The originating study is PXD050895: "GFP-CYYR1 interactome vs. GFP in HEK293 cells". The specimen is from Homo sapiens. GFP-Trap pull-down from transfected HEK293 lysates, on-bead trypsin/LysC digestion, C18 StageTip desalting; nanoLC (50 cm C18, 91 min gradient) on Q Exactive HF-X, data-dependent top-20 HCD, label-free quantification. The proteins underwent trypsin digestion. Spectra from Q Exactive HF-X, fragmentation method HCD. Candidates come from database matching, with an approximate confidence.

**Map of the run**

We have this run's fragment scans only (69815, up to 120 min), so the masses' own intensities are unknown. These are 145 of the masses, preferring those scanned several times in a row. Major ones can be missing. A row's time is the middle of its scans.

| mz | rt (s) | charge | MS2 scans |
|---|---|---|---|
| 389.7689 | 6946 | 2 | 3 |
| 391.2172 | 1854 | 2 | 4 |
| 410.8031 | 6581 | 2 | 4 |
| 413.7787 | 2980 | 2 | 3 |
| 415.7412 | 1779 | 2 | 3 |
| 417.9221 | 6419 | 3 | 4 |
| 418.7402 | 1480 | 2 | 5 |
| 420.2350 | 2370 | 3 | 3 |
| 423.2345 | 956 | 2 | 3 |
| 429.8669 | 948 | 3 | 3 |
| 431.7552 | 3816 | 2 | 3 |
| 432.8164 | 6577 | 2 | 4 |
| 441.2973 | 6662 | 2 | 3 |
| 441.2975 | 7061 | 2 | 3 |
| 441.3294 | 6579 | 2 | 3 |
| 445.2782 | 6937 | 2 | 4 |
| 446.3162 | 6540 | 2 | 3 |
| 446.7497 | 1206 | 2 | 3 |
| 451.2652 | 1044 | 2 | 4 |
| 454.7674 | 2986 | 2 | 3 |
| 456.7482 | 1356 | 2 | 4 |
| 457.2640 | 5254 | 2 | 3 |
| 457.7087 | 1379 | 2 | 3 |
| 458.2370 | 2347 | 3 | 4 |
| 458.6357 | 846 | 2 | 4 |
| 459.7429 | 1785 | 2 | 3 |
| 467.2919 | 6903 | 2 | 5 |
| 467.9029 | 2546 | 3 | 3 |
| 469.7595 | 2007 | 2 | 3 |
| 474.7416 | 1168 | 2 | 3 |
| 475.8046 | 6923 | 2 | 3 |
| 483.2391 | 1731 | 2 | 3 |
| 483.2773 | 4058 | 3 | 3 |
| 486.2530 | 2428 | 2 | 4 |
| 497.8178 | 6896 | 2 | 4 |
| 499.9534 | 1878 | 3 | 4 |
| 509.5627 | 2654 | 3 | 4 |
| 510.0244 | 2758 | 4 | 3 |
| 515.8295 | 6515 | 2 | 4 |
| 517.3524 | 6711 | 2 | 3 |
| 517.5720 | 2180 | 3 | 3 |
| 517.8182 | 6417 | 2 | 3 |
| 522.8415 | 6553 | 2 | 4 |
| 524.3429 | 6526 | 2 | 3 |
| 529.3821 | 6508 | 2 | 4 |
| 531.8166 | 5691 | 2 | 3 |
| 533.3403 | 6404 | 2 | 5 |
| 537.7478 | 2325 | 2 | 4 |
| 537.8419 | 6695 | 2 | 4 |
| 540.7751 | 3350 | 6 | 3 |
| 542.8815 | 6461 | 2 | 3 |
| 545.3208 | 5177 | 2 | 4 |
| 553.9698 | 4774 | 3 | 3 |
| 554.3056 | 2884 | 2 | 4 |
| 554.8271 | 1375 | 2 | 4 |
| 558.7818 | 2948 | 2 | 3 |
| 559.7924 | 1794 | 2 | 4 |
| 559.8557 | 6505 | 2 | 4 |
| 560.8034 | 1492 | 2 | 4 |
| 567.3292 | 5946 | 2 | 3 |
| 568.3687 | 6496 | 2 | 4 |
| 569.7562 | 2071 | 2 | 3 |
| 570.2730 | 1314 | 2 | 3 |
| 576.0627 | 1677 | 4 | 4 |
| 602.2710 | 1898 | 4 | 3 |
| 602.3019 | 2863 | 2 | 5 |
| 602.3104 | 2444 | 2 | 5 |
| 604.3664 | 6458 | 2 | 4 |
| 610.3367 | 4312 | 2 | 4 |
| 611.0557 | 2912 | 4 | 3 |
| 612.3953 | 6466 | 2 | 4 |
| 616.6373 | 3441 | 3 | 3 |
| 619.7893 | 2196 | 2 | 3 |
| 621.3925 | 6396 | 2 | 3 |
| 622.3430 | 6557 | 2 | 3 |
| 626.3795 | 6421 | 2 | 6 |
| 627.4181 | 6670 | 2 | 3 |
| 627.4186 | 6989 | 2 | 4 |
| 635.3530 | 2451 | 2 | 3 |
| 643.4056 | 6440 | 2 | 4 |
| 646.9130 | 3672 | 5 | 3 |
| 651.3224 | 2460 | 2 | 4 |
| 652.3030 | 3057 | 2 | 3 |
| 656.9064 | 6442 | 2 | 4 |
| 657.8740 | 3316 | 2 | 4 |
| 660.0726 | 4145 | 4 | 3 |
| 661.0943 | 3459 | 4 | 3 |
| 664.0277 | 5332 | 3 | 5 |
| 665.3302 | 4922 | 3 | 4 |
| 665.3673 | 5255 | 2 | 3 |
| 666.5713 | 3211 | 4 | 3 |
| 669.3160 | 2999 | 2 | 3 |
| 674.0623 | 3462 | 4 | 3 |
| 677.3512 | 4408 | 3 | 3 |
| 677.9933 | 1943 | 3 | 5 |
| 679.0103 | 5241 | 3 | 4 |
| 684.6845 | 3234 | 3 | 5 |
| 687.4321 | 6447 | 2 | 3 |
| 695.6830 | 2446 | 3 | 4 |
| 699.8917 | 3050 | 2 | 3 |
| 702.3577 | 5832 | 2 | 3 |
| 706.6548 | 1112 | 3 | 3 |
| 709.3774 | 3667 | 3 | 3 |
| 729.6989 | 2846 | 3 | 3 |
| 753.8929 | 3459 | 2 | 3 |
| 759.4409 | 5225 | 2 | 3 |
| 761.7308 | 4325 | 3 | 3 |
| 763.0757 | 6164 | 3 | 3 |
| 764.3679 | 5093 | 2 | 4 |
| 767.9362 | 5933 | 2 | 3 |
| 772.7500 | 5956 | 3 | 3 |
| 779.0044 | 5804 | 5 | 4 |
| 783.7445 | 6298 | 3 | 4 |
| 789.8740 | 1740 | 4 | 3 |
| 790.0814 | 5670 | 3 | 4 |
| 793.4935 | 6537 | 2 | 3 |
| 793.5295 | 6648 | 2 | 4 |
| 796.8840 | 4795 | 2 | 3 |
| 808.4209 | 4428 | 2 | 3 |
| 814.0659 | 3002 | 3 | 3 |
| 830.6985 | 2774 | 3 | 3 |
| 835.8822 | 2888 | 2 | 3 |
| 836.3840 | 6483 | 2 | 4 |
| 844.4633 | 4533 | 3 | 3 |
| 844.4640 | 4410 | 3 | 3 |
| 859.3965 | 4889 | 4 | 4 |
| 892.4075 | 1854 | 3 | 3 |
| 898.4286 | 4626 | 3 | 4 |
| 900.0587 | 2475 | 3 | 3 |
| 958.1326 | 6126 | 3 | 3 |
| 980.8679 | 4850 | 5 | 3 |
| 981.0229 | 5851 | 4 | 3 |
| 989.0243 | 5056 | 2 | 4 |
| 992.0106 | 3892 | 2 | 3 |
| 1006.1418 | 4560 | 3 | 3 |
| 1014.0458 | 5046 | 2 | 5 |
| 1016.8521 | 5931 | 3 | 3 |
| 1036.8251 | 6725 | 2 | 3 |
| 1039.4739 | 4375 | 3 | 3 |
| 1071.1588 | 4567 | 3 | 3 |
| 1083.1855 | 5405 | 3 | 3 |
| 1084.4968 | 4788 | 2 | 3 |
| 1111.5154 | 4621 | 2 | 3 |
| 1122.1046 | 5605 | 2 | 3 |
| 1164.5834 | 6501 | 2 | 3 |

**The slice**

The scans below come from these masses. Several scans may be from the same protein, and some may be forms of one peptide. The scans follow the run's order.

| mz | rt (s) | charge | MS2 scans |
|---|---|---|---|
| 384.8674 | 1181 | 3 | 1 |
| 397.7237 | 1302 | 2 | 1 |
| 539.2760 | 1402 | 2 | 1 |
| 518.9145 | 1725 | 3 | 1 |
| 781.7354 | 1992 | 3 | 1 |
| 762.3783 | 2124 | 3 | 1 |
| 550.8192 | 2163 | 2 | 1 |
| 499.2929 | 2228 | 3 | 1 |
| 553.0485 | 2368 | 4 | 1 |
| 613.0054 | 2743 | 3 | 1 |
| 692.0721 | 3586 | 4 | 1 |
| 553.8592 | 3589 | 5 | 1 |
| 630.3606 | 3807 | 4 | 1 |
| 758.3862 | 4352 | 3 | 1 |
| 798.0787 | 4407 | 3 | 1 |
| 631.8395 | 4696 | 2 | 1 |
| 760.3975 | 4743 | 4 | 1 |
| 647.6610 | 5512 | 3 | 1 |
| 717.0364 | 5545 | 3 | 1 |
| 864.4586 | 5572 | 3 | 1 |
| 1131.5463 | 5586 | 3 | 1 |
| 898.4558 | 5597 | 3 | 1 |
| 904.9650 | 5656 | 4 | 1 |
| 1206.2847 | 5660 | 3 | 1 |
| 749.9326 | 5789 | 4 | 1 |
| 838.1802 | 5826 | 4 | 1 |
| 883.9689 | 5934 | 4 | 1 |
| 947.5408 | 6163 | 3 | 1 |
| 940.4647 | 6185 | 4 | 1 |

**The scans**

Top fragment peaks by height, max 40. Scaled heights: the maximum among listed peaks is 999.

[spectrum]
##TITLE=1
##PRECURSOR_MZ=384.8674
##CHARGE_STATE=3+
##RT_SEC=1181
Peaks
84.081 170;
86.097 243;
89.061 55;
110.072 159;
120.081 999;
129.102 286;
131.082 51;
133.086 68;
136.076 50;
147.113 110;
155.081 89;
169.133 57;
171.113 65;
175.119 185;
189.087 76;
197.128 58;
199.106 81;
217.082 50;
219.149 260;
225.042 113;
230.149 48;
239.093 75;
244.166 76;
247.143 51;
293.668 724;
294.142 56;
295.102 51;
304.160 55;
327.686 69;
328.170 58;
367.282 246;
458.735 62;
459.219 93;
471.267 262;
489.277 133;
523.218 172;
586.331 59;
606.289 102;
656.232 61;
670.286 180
Rank 1: FGTSETSKAPK 0.60
Peak identities:
  84.081 imm K-NH3
  120.081 imm F
  129.102 y1-H2O
  147.113 y1
  244.166 y2

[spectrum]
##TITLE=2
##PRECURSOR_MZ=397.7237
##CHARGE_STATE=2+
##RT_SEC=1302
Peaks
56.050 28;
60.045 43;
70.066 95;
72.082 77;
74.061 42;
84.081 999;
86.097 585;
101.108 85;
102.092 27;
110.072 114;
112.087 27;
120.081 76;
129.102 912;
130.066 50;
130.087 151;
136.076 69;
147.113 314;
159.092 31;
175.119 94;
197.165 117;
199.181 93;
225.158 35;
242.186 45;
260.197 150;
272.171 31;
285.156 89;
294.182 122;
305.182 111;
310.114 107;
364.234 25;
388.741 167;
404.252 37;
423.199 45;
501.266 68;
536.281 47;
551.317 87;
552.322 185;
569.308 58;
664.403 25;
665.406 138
Rank 1: SGLKDFK 0.85
Peak identities:
  60.045 a1
  84.081 imm K-NH3
  86.097 imm L/I
  101.108 imm K
  120.081 imm F
  129.102 y1-H2O
  130.087 y1-NH3
  147.113 y1
  294.182 y2
  501.266 b5
Probably mixed in: KIFVGTK, 2+, precursor 396.75. Ions: b2 242.186, y3 305.182, y4 404.252, y5 551.317, y6 664.403

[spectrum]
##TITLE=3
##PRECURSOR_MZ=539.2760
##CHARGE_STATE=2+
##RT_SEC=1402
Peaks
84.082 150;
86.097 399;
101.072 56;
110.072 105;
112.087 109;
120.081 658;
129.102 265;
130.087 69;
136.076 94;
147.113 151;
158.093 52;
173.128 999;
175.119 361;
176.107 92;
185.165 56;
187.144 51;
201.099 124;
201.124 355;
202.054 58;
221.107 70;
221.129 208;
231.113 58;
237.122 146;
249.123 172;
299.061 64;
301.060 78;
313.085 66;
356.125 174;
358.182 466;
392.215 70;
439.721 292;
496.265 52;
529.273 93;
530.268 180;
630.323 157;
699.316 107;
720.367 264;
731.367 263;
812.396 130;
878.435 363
Rank 1: none found

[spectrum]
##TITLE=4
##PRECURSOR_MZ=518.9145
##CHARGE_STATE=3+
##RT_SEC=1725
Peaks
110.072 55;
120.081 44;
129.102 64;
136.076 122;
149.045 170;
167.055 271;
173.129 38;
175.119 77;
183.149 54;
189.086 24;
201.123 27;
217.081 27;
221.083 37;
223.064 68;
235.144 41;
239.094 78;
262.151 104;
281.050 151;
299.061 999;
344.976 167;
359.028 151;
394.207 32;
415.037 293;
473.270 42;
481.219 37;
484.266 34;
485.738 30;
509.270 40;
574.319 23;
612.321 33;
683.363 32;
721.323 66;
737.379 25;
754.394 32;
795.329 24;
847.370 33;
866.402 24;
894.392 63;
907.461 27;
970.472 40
Rank 1: ISQEHLADHFDSR 0.90
Peak identities:
  110.072 imm H
  120.081 imm F
  173.129 a2
  175.119 y1
  201.123 b2
  262.151 y2
  481.219 y12^3+
  721.323 y12^2+
  847.370 y7

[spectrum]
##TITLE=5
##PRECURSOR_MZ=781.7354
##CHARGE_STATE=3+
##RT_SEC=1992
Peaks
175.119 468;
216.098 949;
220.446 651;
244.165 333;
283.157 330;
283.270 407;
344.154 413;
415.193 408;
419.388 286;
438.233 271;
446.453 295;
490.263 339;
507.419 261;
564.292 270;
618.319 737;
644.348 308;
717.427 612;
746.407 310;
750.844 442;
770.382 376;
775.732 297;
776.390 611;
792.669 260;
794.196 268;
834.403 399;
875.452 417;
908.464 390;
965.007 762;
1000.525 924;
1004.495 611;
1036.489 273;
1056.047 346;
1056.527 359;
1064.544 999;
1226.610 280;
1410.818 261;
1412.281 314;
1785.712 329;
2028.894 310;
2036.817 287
Rank 1: SQQALQERDVAIEEKQEVSR 0.99
Peak identities:
  175.119 y1
  216.098 b2
  344.154 b3
  415.193 b4
  438.233 y7^2+
  490.263 y4
  618.319 y5
  644.348 y11^2+
  746.407 y6
  775.732 prec-H2O^3+
  875.452 y7
  908.464 y15^2+
  965.007 y16^2+
  1000.525 y17^2+
  1004.495 y8
  1056.047 y18-NH3^2+
  1064.544 y18^2+
  1226.610 b11

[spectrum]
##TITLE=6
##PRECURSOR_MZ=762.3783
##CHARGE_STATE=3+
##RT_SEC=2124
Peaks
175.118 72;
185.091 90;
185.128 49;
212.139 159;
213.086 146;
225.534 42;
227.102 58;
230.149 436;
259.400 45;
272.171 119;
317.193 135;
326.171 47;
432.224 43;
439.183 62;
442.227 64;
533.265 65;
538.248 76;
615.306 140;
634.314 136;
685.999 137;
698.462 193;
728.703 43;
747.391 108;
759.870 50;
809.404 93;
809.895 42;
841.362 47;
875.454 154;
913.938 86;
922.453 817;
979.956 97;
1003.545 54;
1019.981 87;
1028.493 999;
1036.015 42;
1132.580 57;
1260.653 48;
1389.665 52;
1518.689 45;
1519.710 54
Rank 1: TKPDPEVEEQEKQLTTDAAR 0.99
Peak identities:
  175.118 y1
  185.091 internal-PD-CO
  212.139 b2-H2O
  213.086 internal-PD
  227.102 internal-PE
  230.149 b2
  317.193 y3
  326.171 internal-PEV
  432.224 y4
  439.183 internal-PDPE
  442.227 b4
  533.265 y5
  538.248 internal-PDPEV
  634.314 y6
  685.999 y18^3+
  747.391 y7
  759.870 y13^2+
  809.404 y14^2+
  875.454 y8
  913.938 y16-NH3^2+
  922.453 y16^2+
  979.956 y17^2+
  1003.545 y9
  1019.981 y18-NH3^2+
  1028.493 y18^2+
  1132.580 y10
  1260.653 y11

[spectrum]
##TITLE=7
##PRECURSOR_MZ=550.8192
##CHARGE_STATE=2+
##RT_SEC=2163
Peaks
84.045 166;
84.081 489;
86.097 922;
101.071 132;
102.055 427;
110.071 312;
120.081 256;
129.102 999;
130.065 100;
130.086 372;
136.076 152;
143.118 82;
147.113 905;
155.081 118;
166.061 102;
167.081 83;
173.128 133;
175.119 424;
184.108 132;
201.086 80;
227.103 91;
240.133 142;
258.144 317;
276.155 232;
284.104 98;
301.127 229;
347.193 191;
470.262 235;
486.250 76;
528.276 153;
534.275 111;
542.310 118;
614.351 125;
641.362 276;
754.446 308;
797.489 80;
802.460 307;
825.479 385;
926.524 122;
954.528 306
Rank 1: RIEELLAEK 0.99
Peak identities:
  84.045 imm E-H2O
  84.081 imm K-NH3
  86.097 imm L/I
  102.055 imm E
  129.102 y1-H2O
  130.086 y1-NH3
  147.113 y1
  201.086 internal-AE
  258.144 y2-H2O
  276.155 y2
  347.193 y3
  528.276 b4
  542.310 prec-NH3^2+
  641.362 b5
  754.446 b6
  797.489 a7
  825.479 b7
  926.524 y8-H2O
  954.528 b8

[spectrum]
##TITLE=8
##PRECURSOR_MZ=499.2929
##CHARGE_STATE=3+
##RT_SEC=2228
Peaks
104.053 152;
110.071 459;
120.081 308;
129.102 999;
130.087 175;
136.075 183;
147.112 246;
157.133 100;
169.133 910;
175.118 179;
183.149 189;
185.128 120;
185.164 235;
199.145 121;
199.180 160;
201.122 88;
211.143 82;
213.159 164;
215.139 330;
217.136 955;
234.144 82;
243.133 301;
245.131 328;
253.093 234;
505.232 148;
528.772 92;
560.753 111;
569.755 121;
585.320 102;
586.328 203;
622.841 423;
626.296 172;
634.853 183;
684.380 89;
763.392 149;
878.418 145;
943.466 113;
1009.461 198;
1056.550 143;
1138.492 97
Rank 1: KVVILSQDRFYK 0.99
Peak identities:
  120.081 imm F
  129.102 y1-H2O
  130.087 y1-NH3
  136.075 imm Y
  147.112 y1
  211.143 b2-NH3
  528.772 y8^2+
  585.320 y9^2+
  634.853 y10^2+
  684.380 y11^2+
  943.466 y7
  1056.550 y8

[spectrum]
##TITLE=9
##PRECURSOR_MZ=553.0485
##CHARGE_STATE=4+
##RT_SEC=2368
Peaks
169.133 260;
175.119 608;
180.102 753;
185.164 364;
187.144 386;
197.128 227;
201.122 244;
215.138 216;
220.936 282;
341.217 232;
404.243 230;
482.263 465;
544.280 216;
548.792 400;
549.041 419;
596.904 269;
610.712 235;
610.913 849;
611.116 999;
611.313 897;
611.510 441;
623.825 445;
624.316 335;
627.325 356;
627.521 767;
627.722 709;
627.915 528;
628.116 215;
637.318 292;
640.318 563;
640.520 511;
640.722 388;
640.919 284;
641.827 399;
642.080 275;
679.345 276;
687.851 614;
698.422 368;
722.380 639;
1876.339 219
Rank 1: ILRDSLHQTESVLEEQRR 0.60
Peak identities:
  175.119 y1
  482.263 b8^2+
  548.792 prec-NH3^4+
  549.041 prec-NH3^4+ isotope
  623.825 y10^2+
  679.345 y11-NH3^2+
  687.851 y11^2+
  698.422 b6

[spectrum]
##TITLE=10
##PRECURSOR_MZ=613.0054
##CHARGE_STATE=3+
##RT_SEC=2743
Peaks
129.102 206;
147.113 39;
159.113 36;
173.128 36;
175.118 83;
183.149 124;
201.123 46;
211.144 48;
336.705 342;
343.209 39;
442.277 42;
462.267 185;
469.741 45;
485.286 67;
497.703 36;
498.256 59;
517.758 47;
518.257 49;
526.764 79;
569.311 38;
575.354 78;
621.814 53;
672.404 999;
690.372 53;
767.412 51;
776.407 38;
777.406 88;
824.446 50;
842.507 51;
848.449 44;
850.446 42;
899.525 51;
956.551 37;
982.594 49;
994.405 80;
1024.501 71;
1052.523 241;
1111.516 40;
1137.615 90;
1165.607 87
Rank 1: SVRVPNGGGGGGGLPISTVR 0.99
Peak identities:
  159.113 a2
  173.128 internal-IS-CO
  175.118 y1
  183.149 internal-LP-CO
  201.123 internal-IS
  211.144 internal-LP
  336.705 y6^2+
  343.209 b3
  442.277 b4
  462.267 y4
  469.741 b11^2+
  498.256 b12^2+
  517.758 b13-H2O^2+
  518.257 b13-NH3^2+
  526.764 b13^2+
  575.354 y5
  672.404 y6
  767.412 b8
  842.507 y8
  899.525 y9
  956.551 y10
  1052.523 b13
  1137.615 a14
  1165.607 b14

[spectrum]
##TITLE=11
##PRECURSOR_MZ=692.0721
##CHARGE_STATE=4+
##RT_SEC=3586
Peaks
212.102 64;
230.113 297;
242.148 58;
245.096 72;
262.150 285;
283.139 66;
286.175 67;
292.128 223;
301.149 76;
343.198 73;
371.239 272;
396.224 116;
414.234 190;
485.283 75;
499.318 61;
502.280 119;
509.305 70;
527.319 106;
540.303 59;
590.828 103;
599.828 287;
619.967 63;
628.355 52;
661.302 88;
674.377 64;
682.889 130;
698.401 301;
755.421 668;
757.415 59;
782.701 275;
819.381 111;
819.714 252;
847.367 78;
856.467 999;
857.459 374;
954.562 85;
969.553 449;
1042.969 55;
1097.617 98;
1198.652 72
Rank 1: YQQPFEDFRISQEHLADHFDSR 0.90
Peak identities:
  262.150 y2
  292.128 b2
  619.967 y15^3+
  661.302 y5
  782.701 y19^3+
  847.367 y7
  1042.969 y17-NH3^2+
Probably mixed in: LATQLTGPVMPVR, 2+, precursor 691.89. Ions: b3 286.175, y3 371.239, b4 414.234, y4 502.280, b5 527.319, y6 698.401, y7 755.421, y8 856.467, y9 969.553, y10 1097.617, y11 1198.652

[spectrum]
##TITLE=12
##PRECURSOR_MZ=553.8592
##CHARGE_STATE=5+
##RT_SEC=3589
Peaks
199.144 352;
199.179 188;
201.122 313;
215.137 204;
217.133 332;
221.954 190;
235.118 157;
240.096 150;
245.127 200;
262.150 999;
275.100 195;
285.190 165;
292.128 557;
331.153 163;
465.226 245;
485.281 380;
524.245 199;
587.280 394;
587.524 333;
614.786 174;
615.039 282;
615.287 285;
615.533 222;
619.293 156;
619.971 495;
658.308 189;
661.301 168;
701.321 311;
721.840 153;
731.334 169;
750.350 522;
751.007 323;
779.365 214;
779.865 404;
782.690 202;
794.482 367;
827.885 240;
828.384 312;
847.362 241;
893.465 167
Same neutral mass as scan 11, at another charge and at about the same time. Recurring here: scan 11's b2, y2, y5, y7, y15^3+ and y19^3+.
Rank 1: YQQPFEDFRISQEHLADHFDSR 0.90
Peak identities:
  245.127 y2-NH3
  262.150 y2
  275.100 b2-NH3
  292.128 b2
  331.153 y5^2+
  485.281 internal-RISQ
  524.245 y4
  619.971 y15^3+
  658.308 y16^3+
  661.301 y5
  701.321 y17^3+
  750.350 y18^3+
  782.690 y19^3+
  847.362 y7

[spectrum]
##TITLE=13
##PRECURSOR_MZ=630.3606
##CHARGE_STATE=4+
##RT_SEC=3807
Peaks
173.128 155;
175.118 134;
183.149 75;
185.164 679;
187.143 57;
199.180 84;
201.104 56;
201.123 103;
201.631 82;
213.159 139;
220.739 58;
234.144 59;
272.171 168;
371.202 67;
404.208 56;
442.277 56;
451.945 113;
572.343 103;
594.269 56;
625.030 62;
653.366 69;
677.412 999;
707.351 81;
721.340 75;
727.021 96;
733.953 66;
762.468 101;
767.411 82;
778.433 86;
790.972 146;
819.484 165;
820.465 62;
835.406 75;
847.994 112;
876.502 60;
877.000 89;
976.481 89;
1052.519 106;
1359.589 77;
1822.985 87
Compared with scan 10, the neutral mass is about 681.42 Da heavier. Recurring here: scan 10's b4, b8, b13 and y1. Shifted by that mass, divided by the ion's charge: scan 10's y6^2+ to 677.412 (y12^2+ here).
Rank 1: SVRVPNGGGGGGGLPISTVREVALLR 0.90
Peak identities:
  173.128 internal-IS-CO
  175.118 y1
  201.123 internal-IS
  404.208 b9-NH3^2+
  442.277 b4
  451.945 y12^3+
  572.343 y10^2+
  653.366 b6
  677.412 y12^2+
  733.953 y13^2+
  762.468 y14^2+
  767.411 b8
  790.972 y15^2+
  819.484 y16^2+
  847.994 y17^2+
  876.502 y18^2+
  877.000 y18^2+ isotope
  1052.519 b13

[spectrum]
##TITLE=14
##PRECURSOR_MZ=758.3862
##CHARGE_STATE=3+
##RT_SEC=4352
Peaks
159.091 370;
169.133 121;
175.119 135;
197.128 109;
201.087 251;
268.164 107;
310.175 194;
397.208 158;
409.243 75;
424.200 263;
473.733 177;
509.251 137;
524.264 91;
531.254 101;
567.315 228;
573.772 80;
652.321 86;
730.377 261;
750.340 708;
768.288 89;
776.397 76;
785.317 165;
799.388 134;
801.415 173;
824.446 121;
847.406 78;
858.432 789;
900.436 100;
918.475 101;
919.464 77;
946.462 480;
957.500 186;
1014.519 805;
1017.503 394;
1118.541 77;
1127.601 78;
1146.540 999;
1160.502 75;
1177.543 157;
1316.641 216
Rank 1: (ac)-ATSRYEPVAEIGVGAYGTVYK 0.99
Peak identities:
  169.133 internal-PV-CO
  197.128 internal-PV
  201.087 internal-AE
  268.164 internal-PVA
  310.175 y2
  397.208 internal-EPVA
  409.243 y3
  424.200 b7^2+
  473.733 b8^2+
  509.251 b9^2+
  567.315 y5
  573.772 b10^2+
  730.377 y6
  750.340 b6
  801.415 y7
  858.432 y8
  946.462 b8
  957.500 y9
  1014.519 y10
  1017.503 b9
  1118.541 a10
  1127.601 y11
  1146.540 b10
  1316.641 b12
Probably mixed in: QHNEEFWQYNTFQYWR, 3+, precursor 759.34. Ions: y1 175.119, y3 524.264, y4 652.321, b6 785.317, y5 799.388, y6 900.436, y8 1177.543

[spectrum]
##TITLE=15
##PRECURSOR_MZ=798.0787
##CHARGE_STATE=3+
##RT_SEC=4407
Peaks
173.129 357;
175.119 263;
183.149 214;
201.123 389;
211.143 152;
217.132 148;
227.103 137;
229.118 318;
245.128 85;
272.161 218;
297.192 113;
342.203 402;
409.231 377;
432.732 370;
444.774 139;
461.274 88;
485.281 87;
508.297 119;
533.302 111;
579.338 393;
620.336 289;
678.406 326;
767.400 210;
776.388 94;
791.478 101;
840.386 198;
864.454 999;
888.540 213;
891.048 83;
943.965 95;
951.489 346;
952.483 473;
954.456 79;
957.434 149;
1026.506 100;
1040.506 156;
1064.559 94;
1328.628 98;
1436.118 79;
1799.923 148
Rank 1: IDIFPAKQENGDLSPFSGTSLR 0.90
Peak identities:
  175.119 y1
  201.123 a2
  217.132 internal-FP-CO
  229.118 b2
  245.128 internal-FP
  297.192 internal-PAK
  342.203 b3
  432.732 y8^2+
  533.302 y5
  620.336 y6
  767.400 y7
  864.454 y8
  943.965 y18-NH3^2+
  951.489 y9
  952.483 y18^2+
  1064.559 y10
  1328.628 b12
Probably mixed in: SLAIELLDKVNNPDHSTYHDFDDDDPEPLVAVPHR, 5+, precursor 797.59. Ions: b3 272.161, y3 409.231, y4 508.297, y5 579.338, y6 678.406, y8 888.540

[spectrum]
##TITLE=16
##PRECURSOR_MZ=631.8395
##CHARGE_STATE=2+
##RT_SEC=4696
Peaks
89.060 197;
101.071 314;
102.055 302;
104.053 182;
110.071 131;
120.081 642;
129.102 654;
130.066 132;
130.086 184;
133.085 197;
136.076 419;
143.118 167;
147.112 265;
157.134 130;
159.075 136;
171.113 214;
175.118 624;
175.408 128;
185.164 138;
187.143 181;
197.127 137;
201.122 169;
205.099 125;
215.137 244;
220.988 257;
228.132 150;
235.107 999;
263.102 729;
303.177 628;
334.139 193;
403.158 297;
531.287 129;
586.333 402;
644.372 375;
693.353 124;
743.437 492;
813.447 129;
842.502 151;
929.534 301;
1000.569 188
Rank 1: DFASVVLLDQR 0.99
Peak identities:
  101.071 imm Q
  120.081 imm F
  159.075 internal-AS
  175.118 y1
  235.107 a2
  263.102 b2
  303.177 y2
  334.139 b3
  403.158 b4-H2O
  531.287 y4
  644.372 y5
  743.437 y6
  842.502 y7
  929.534 y8
  1000.569 y9

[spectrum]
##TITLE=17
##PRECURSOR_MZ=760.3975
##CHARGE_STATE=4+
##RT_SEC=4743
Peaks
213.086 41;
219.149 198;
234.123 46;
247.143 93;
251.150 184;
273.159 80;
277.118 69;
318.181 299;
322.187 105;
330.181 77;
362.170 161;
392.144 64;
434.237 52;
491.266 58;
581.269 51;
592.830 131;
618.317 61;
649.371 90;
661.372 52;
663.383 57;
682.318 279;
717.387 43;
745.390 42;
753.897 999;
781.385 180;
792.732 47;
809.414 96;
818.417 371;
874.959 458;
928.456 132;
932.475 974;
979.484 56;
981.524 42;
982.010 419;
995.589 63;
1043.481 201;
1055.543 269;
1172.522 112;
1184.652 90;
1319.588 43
Rank 1: LHAIIDPNHEIEFPDIPEKDLQDVLK 0.60
Peak identities:
  251.150 b2
  322.187 b3
  592.830 y10^2+
  649.371 y11^2+
  663.383 b6
  792.732 y20^3+
  1184.652 y10
Probably mixed in: LSFEDFVTM(ox)TASR, 2+, precursor 760.36. Ions: y4 434.237, y5 581.269, y6 682.318, y7 781.385, y8 928.456, y9 1043.481, y10 1172.522, y11 1319.588

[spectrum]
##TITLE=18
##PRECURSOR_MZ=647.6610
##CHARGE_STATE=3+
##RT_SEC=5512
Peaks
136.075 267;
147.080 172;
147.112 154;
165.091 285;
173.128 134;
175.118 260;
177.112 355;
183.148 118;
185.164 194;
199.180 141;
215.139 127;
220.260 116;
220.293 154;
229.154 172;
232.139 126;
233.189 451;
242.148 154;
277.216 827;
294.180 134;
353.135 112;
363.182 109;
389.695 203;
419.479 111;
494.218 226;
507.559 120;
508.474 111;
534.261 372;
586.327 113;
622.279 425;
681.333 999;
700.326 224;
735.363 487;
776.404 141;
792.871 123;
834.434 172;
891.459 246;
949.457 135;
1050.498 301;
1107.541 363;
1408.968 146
Rank 1: RYVDFPITDVLQMMGR 0.99
Peak identities:
  136.075 imm Y
  175.118 y1
  215.139 internal-IT
  232.139 y2
  242.148 internal-LQ
  363.182 y3
  389.695 b6^2+
  494.218 y4
  534.261 b4
  622.279 y5
  681.333 b5
  735.363 y6
  834.434 y7
  891.459 b7
  949.457 y8
  1050.498 y9
  1107.541 b9

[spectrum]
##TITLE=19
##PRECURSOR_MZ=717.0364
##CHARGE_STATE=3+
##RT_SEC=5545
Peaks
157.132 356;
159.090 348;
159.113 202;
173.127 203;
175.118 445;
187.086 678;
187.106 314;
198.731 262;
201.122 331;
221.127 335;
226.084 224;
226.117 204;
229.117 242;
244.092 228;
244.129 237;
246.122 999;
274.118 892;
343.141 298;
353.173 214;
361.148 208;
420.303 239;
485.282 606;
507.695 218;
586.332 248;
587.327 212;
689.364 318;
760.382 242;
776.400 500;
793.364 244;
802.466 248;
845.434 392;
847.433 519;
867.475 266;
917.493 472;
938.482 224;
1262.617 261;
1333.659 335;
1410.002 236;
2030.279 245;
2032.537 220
Rank 1: SWSVGLSVADMVDSIVNNKK 0.90
Peak identities:
  159.090 imm W
  246.122 a2
  274.118 b2
  361.148 b3
  760.382 y14^2+
  802.466 y7
  845.434 y16^2+
  917.493 y8
  938.482 y18^2+
  1262.617 y11
  1333.659 y12

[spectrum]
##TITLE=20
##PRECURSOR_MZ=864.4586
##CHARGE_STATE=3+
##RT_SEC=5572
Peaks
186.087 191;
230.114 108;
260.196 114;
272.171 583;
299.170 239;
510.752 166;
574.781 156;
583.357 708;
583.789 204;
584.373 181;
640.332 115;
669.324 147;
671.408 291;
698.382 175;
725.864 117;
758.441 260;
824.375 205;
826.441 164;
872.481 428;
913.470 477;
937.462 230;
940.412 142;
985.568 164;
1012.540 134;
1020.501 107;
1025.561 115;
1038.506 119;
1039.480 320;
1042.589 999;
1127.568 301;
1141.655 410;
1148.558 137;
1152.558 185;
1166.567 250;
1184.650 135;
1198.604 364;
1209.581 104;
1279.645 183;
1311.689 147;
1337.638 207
Rank 1: GTTEEMKYVLGQLVGLNSPNSILK 0.99
Peak identities:
  186.087 internal-GQ
  260.196 y2
  299.170 internal-LGQ
  669.324 b12^2+
  671.408 y6
  725.864 b13^2+
  758.441 y7
  872.481 y8
  940.412 b8
  985.568 y9
  1025.561 y10-NH3
  1039.480 b9
  1042.589 y10
  1141.655 y11
  1152.558 b10
  1209.581 b11
  1337.638 b12
Probably mixed in: ITHEVDELTQIIADVSQDPTLPR, 3+, precursor 864.12. Ions: y2 272.171, y5 583.357, y6 698.382, b7 824.375, y7 826.441, y8 913.470, b8 937.462, y9 1012.540, b9 1038.506, y10 1127.568, b10 1166.567, y11 1198.604, b11 1279.645, y12 1311.689

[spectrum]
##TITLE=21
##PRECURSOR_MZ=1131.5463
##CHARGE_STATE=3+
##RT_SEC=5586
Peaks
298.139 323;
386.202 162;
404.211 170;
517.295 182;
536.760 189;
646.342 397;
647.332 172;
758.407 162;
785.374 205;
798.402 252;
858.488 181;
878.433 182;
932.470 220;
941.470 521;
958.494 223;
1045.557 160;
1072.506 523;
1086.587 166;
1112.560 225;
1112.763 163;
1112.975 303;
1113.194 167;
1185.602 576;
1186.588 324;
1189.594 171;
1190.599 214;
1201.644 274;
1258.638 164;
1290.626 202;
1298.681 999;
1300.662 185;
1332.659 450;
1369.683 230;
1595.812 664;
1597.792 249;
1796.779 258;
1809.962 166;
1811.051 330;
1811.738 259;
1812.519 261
Rank 1: no confident match

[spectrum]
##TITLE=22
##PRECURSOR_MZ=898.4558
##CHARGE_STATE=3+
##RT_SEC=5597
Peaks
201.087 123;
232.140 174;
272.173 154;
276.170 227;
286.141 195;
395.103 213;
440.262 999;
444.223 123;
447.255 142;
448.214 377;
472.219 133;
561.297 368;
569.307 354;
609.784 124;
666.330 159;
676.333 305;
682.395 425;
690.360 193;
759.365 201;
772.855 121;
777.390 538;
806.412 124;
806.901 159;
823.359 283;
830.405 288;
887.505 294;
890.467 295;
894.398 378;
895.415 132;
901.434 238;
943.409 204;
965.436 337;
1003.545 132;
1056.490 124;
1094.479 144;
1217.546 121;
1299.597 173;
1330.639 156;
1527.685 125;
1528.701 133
Rank 1: unidentified

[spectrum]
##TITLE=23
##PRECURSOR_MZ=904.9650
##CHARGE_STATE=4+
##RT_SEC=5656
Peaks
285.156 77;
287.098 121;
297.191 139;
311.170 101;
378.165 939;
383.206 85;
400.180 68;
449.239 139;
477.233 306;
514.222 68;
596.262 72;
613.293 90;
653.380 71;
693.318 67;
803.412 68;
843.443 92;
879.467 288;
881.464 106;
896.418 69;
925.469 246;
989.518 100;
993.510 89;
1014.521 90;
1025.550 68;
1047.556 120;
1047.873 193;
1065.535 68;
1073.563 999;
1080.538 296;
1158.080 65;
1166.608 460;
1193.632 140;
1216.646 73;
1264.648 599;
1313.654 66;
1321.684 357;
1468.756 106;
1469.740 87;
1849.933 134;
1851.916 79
Rank 1: TEFVVDNGLNPVWPAKPFHFQISNPEFAFLR 0.99
Peak identities:
  285.156 internal-NGL
  287.098 internal-DNG
  297.191 internal-PAK
  311.170 internal-NPV
  378.165 b3
  383.206 y6-NH3^2+
  400.180 internal-DNGL
  449.239 a4
  477.233 b4
  653.380 y5
  803.412 y13^2+
  843.443 y21^3+
  879.467 y7
  881.464 y22^3+
  925.469 y15^2+
  989.518 y16^2+
  993.510 y8
  1014.521 y26^3+
  1047.556 y27^3+
  1073.563 y18^2+
  1080.538 y9
  1158.080 y19-NH3^2+
  1166.608 y19^2+
  1193.632 y10
  1264.648 y21^2+
  1321.684 y11
  1468.756 y12
  1849.933 y15

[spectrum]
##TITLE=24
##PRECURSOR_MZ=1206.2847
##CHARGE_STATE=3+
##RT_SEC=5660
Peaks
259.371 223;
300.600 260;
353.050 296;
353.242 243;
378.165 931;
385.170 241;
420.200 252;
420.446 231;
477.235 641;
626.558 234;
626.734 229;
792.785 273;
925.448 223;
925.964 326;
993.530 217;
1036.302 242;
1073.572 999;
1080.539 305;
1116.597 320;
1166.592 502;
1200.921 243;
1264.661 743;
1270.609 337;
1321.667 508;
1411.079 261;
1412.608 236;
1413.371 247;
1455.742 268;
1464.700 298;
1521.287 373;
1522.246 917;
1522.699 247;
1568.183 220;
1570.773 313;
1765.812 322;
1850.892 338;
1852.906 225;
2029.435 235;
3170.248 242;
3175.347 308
The same neutral mass as scan 23, in a different charge state and at about the same time. Shared peaks include that scan's b3, b4, y8, y9, y11, y18^2+, y19^2+ and y21^2+.
Rank 1: TEFVVDNGLNPVWPAKPFHFQISNPEFAFLR 0.90
Peak identities:
  378.165 b3
  477.235 b4
  993.530 y8
  1073.572 y18^2+
  1080.539 y9
  1166.592 y19^2+
  1264.661 y21^2+
  1321.667 y11
  1521.287 y26^2+

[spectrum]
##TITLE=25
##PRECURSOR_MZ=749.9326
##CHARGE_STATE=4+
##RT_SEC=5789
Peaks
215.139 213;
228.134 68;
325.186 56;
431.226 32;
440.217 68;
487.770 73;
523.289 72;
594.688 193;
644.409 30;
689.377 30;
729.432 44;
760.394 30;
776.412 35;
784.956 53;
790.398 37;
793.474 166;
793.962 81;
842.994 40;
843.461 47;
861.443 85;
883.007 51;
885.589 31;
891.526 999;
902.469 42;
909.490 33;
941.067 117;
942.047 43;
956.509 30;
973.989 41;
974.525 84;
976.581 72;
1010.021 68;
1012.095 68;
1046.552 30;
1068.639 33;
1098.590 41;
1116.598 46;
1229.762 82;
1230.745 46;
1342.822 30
Rank 1: TIIGSFNGALAAVPVQDLGSTVIKEVLKR 0.99
Peak identities:
  215.139 b2
  228.134 internal-VQ
  325.186 internal-PVQ
  594.688 y16^3+
  644.409 y5
  729.432 y13^2+
  784.956 y14-NH3^2+
  790.398 b8
  793.474 y14^2+
  842.994 y15^2+
  861.443 b9
  883.007 y16-NH3^2+
  885.589 y7
  891.526 y16^2+
  941.067 y17^2+
  956.509 b10-H2O
  974.525 b10
  976.581 y18^2+
  1012.095 y19^2+
  1068.639 y20^2+
  1098.590 b12-H2O
  1116.598 b12
  1229.762 y11
  1342.822 y12

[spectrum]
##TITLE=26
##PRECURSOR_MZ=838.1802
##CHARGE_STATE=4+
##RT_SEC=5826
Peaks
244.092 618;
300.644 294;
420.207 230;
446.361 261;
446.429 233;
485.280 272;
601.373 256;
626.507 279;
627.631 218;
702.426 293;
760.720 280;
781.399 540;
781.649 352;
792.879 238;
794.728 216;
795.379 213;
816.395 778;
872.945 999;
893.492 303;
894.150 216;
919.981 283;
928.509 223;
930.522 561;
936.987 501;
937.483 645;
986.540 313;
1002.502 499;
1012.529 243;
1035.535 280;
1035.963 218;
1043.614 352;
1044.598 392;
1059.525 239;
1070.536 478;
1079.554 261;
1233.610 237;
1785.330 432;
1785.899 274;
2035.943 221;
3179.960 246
Rank 1: unknown

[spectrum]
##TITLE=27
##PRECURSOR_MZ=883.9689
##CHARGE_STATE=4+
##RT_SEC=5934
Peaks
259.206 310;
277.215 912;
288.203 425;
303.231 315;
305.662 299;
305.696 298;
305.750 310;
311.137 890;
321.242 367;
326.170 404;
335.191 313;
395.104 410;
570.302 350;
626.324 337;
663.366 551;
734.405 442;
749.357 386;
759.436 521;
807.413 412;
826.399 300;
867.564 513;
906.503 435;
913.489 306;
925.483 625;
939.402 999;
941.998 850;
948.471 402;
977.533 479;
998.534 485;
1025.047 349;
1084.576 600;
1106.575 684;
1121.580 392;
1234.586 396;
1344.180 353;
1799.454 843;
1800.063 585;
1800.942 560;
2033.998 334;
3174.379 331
Rank 1: KFLYEPFPVESSLLGVLSDHLNAEIAGGTITSK 0.90
Peak identities:
  326.170 internal-PVE
  335.191 y3
  663.366 y7
  734.405 y8
  807.413 y16^2+
  913.489 y18^2+
  925.483 b7
  941.998 y19^2+
  998.534 y20^2+
  1121.580 b20-NH3^2+

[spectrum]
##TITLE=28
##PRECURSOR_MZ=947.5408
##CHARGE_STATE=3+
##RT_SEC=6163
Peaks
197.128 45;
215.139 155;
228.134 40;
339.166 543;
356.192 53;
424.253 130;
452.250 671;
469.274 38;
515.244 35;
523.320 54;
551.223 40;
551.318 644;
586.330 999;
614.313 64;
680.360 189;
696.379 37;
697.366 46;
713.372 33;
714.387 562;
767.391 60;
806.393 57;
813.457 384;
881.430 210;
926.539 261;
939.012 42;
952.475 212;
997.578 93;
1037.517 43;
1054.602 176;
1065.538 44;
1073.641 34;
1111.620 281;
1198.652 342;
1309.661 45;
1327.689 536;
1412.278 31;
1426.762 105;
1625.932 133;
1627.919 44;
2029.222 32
Compared with scan 25, this peptide measures about 156.10 Da lighter. Recurring here: scan 25's b2. Moved by the same mass, divided by the ion's charge: that scan's y11 to 1073.641 (y10 here), y16^2+ to 813.457 (y15^2+ here).
Rank 1: TIIGSFNGALAAVPVQDLGSTVIKEVLK 0.60
Peak identities:
  197.128 b2-H2O
  215.139 b2
  813.457 y15^2+
  1054.602 y21^2+
  1073.641 y10
  1111.620 y22^2+
  1198.652 b13-NH3
  1625.932 y15

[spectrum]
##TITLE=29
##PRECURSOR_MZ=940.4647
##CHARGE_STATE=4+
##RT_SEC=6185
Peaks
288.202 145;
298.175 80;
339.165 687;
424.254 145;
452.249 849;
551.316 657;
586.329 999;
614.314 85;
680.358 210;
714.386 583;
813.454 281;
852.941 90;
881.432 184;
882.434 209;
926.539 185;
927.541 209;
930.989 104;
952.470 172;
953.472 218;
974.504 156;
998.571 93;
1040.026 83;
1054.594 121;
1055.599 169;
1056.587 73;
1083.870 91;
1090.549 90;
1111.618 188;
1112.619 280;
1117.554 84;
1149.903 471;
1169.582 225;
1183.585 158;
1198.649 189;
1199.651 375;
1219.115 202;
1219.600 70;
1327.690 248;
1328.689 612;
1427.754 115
Rank 1: VQQEGQTVMLGNSEFDSLVDLISYYEKHPLYR 0.60
Peak identities:
  339.165 b3-NH3
  882.434 y22^3+

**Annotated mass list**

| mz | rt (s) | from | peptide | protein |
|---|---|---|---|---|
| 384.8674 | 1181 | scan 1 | FGTSETSKAPK (uncertain) | RANBP2, if the peptide is right |
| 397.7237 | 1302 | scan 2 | SGLKDFK | RANBP2 (or a close relative) |
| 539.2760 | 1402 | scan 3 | unknown | - |
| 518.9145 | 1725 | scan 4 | ISQEHLADHFDSR | PLCG1 |
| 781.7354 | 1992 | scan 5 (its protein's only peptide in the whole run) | SQQALQERDVAIEEKQEVSR | SPAG5 (rests on one peptide) |
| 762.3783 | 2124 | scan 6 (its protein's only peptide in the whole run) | TKPDPEVEEQEKQLTTDAAR | MED8 (rests on one peptide) |
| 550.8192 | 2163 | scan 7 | RIEELLAEK | UBA3 |
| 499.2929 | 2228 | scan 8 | KVVILSQDRFYK | UCK1 |
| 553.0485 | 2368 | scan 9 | ILRDSLHQTESVLEEQRR (uncertain) | ATRIP, if the peptide is right |
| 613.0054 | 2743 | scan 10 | SVRVPNGGGGGGGLPISTVR | CDK4 |
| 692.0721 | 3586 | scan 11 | YQQPFEDFRISQEHLADHFDSR | PLCG1 |
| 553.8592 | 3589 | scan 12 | YQQPFEDFRISQEHLADHFDSR | PLCG1 |
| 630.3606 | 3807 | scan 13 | SVRVPNGGGGGGGLPISTVREVALLR | CDK4 |
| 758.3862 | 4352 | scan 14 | (ac)-ATSRYEPVAEIGVGAYGTVYK | CDK4 |
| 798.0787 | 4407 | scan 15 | IDIFPAKQENGDLSPFSGTSLR | a variant or close relative of PLCG1 |
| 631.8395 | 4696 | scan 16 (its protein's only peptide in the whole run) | DFASVVLLDQR | DDX11 (or a close relative) (rests on one peptide) |
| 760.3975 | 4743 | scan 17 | LHAIIDPNHEIEFPDIPEKDLQDVLK (uncertain) | TTK, if the peptide is right |
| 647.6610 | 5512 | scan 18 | RYVDFPITDVLQMMGR | ASCC3 |
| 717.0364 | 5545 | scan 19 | SWSVGLSVADMVDSIVNNKK | UEVLD |
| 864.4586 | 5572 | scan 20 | GTTEEMKYVLGQLVGLNSPNSILK | TTK |
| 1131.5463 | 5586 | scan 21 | unknown | - |
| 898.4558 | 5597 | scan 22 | unknown | - |
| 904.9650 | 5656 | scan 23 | TEFVVDNGLNPVWPAKPFHFQISNPEFAFLR | PLCG1 |
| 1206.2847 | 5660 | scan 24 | TEFVVDNGLNPVWPAKPFHFQISNPEFAFLR | PLCG1 |
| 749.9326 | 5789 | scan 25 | TIIGSFNGALAAVPVQDLGSTVIKEVLKR | ACAT2 |
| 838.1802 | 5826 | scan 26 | unknown | - |
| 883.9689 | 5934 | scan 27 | KFLYEPFPVESSLLGVLSDHLNAEIAGGTITSK | ASCC3 |
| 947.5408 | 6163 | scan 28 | TIIGSFNGALAAVPVQDLGSTVIKEVLK (uncertain) | ACAT2, if the peptide is right |
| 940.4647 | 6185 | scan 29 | VQQEGQTVMLGNSEFDSLVDLISYYEKHPLYR (uncertain) | PLCG1, if the peptide is right |

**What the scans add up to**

- Scans 4, 11, 12, 15, 23 and 24: 4 peptides of 1-phosphatidylinositol 4,5-bisphosphate phosphodiesterase gamma-1 (PLCG1, P19174) or of its close relatives. Scan 29 may belong here too.
- Scans 10, 13 and 14: 3 peptides of Cyclin-dependent kinase 4 (CDK4, P11802). These scans cover residues 2-22 and 36-61 of its 303 residues.
- Scans 18 and 27: 2 peptides of Activating signal cointegrator 1 complex subunit 3 (ASCC3, Q8N3C0). These scans cover residues 1674-1689 and 1715-1747 of its 2202 residues.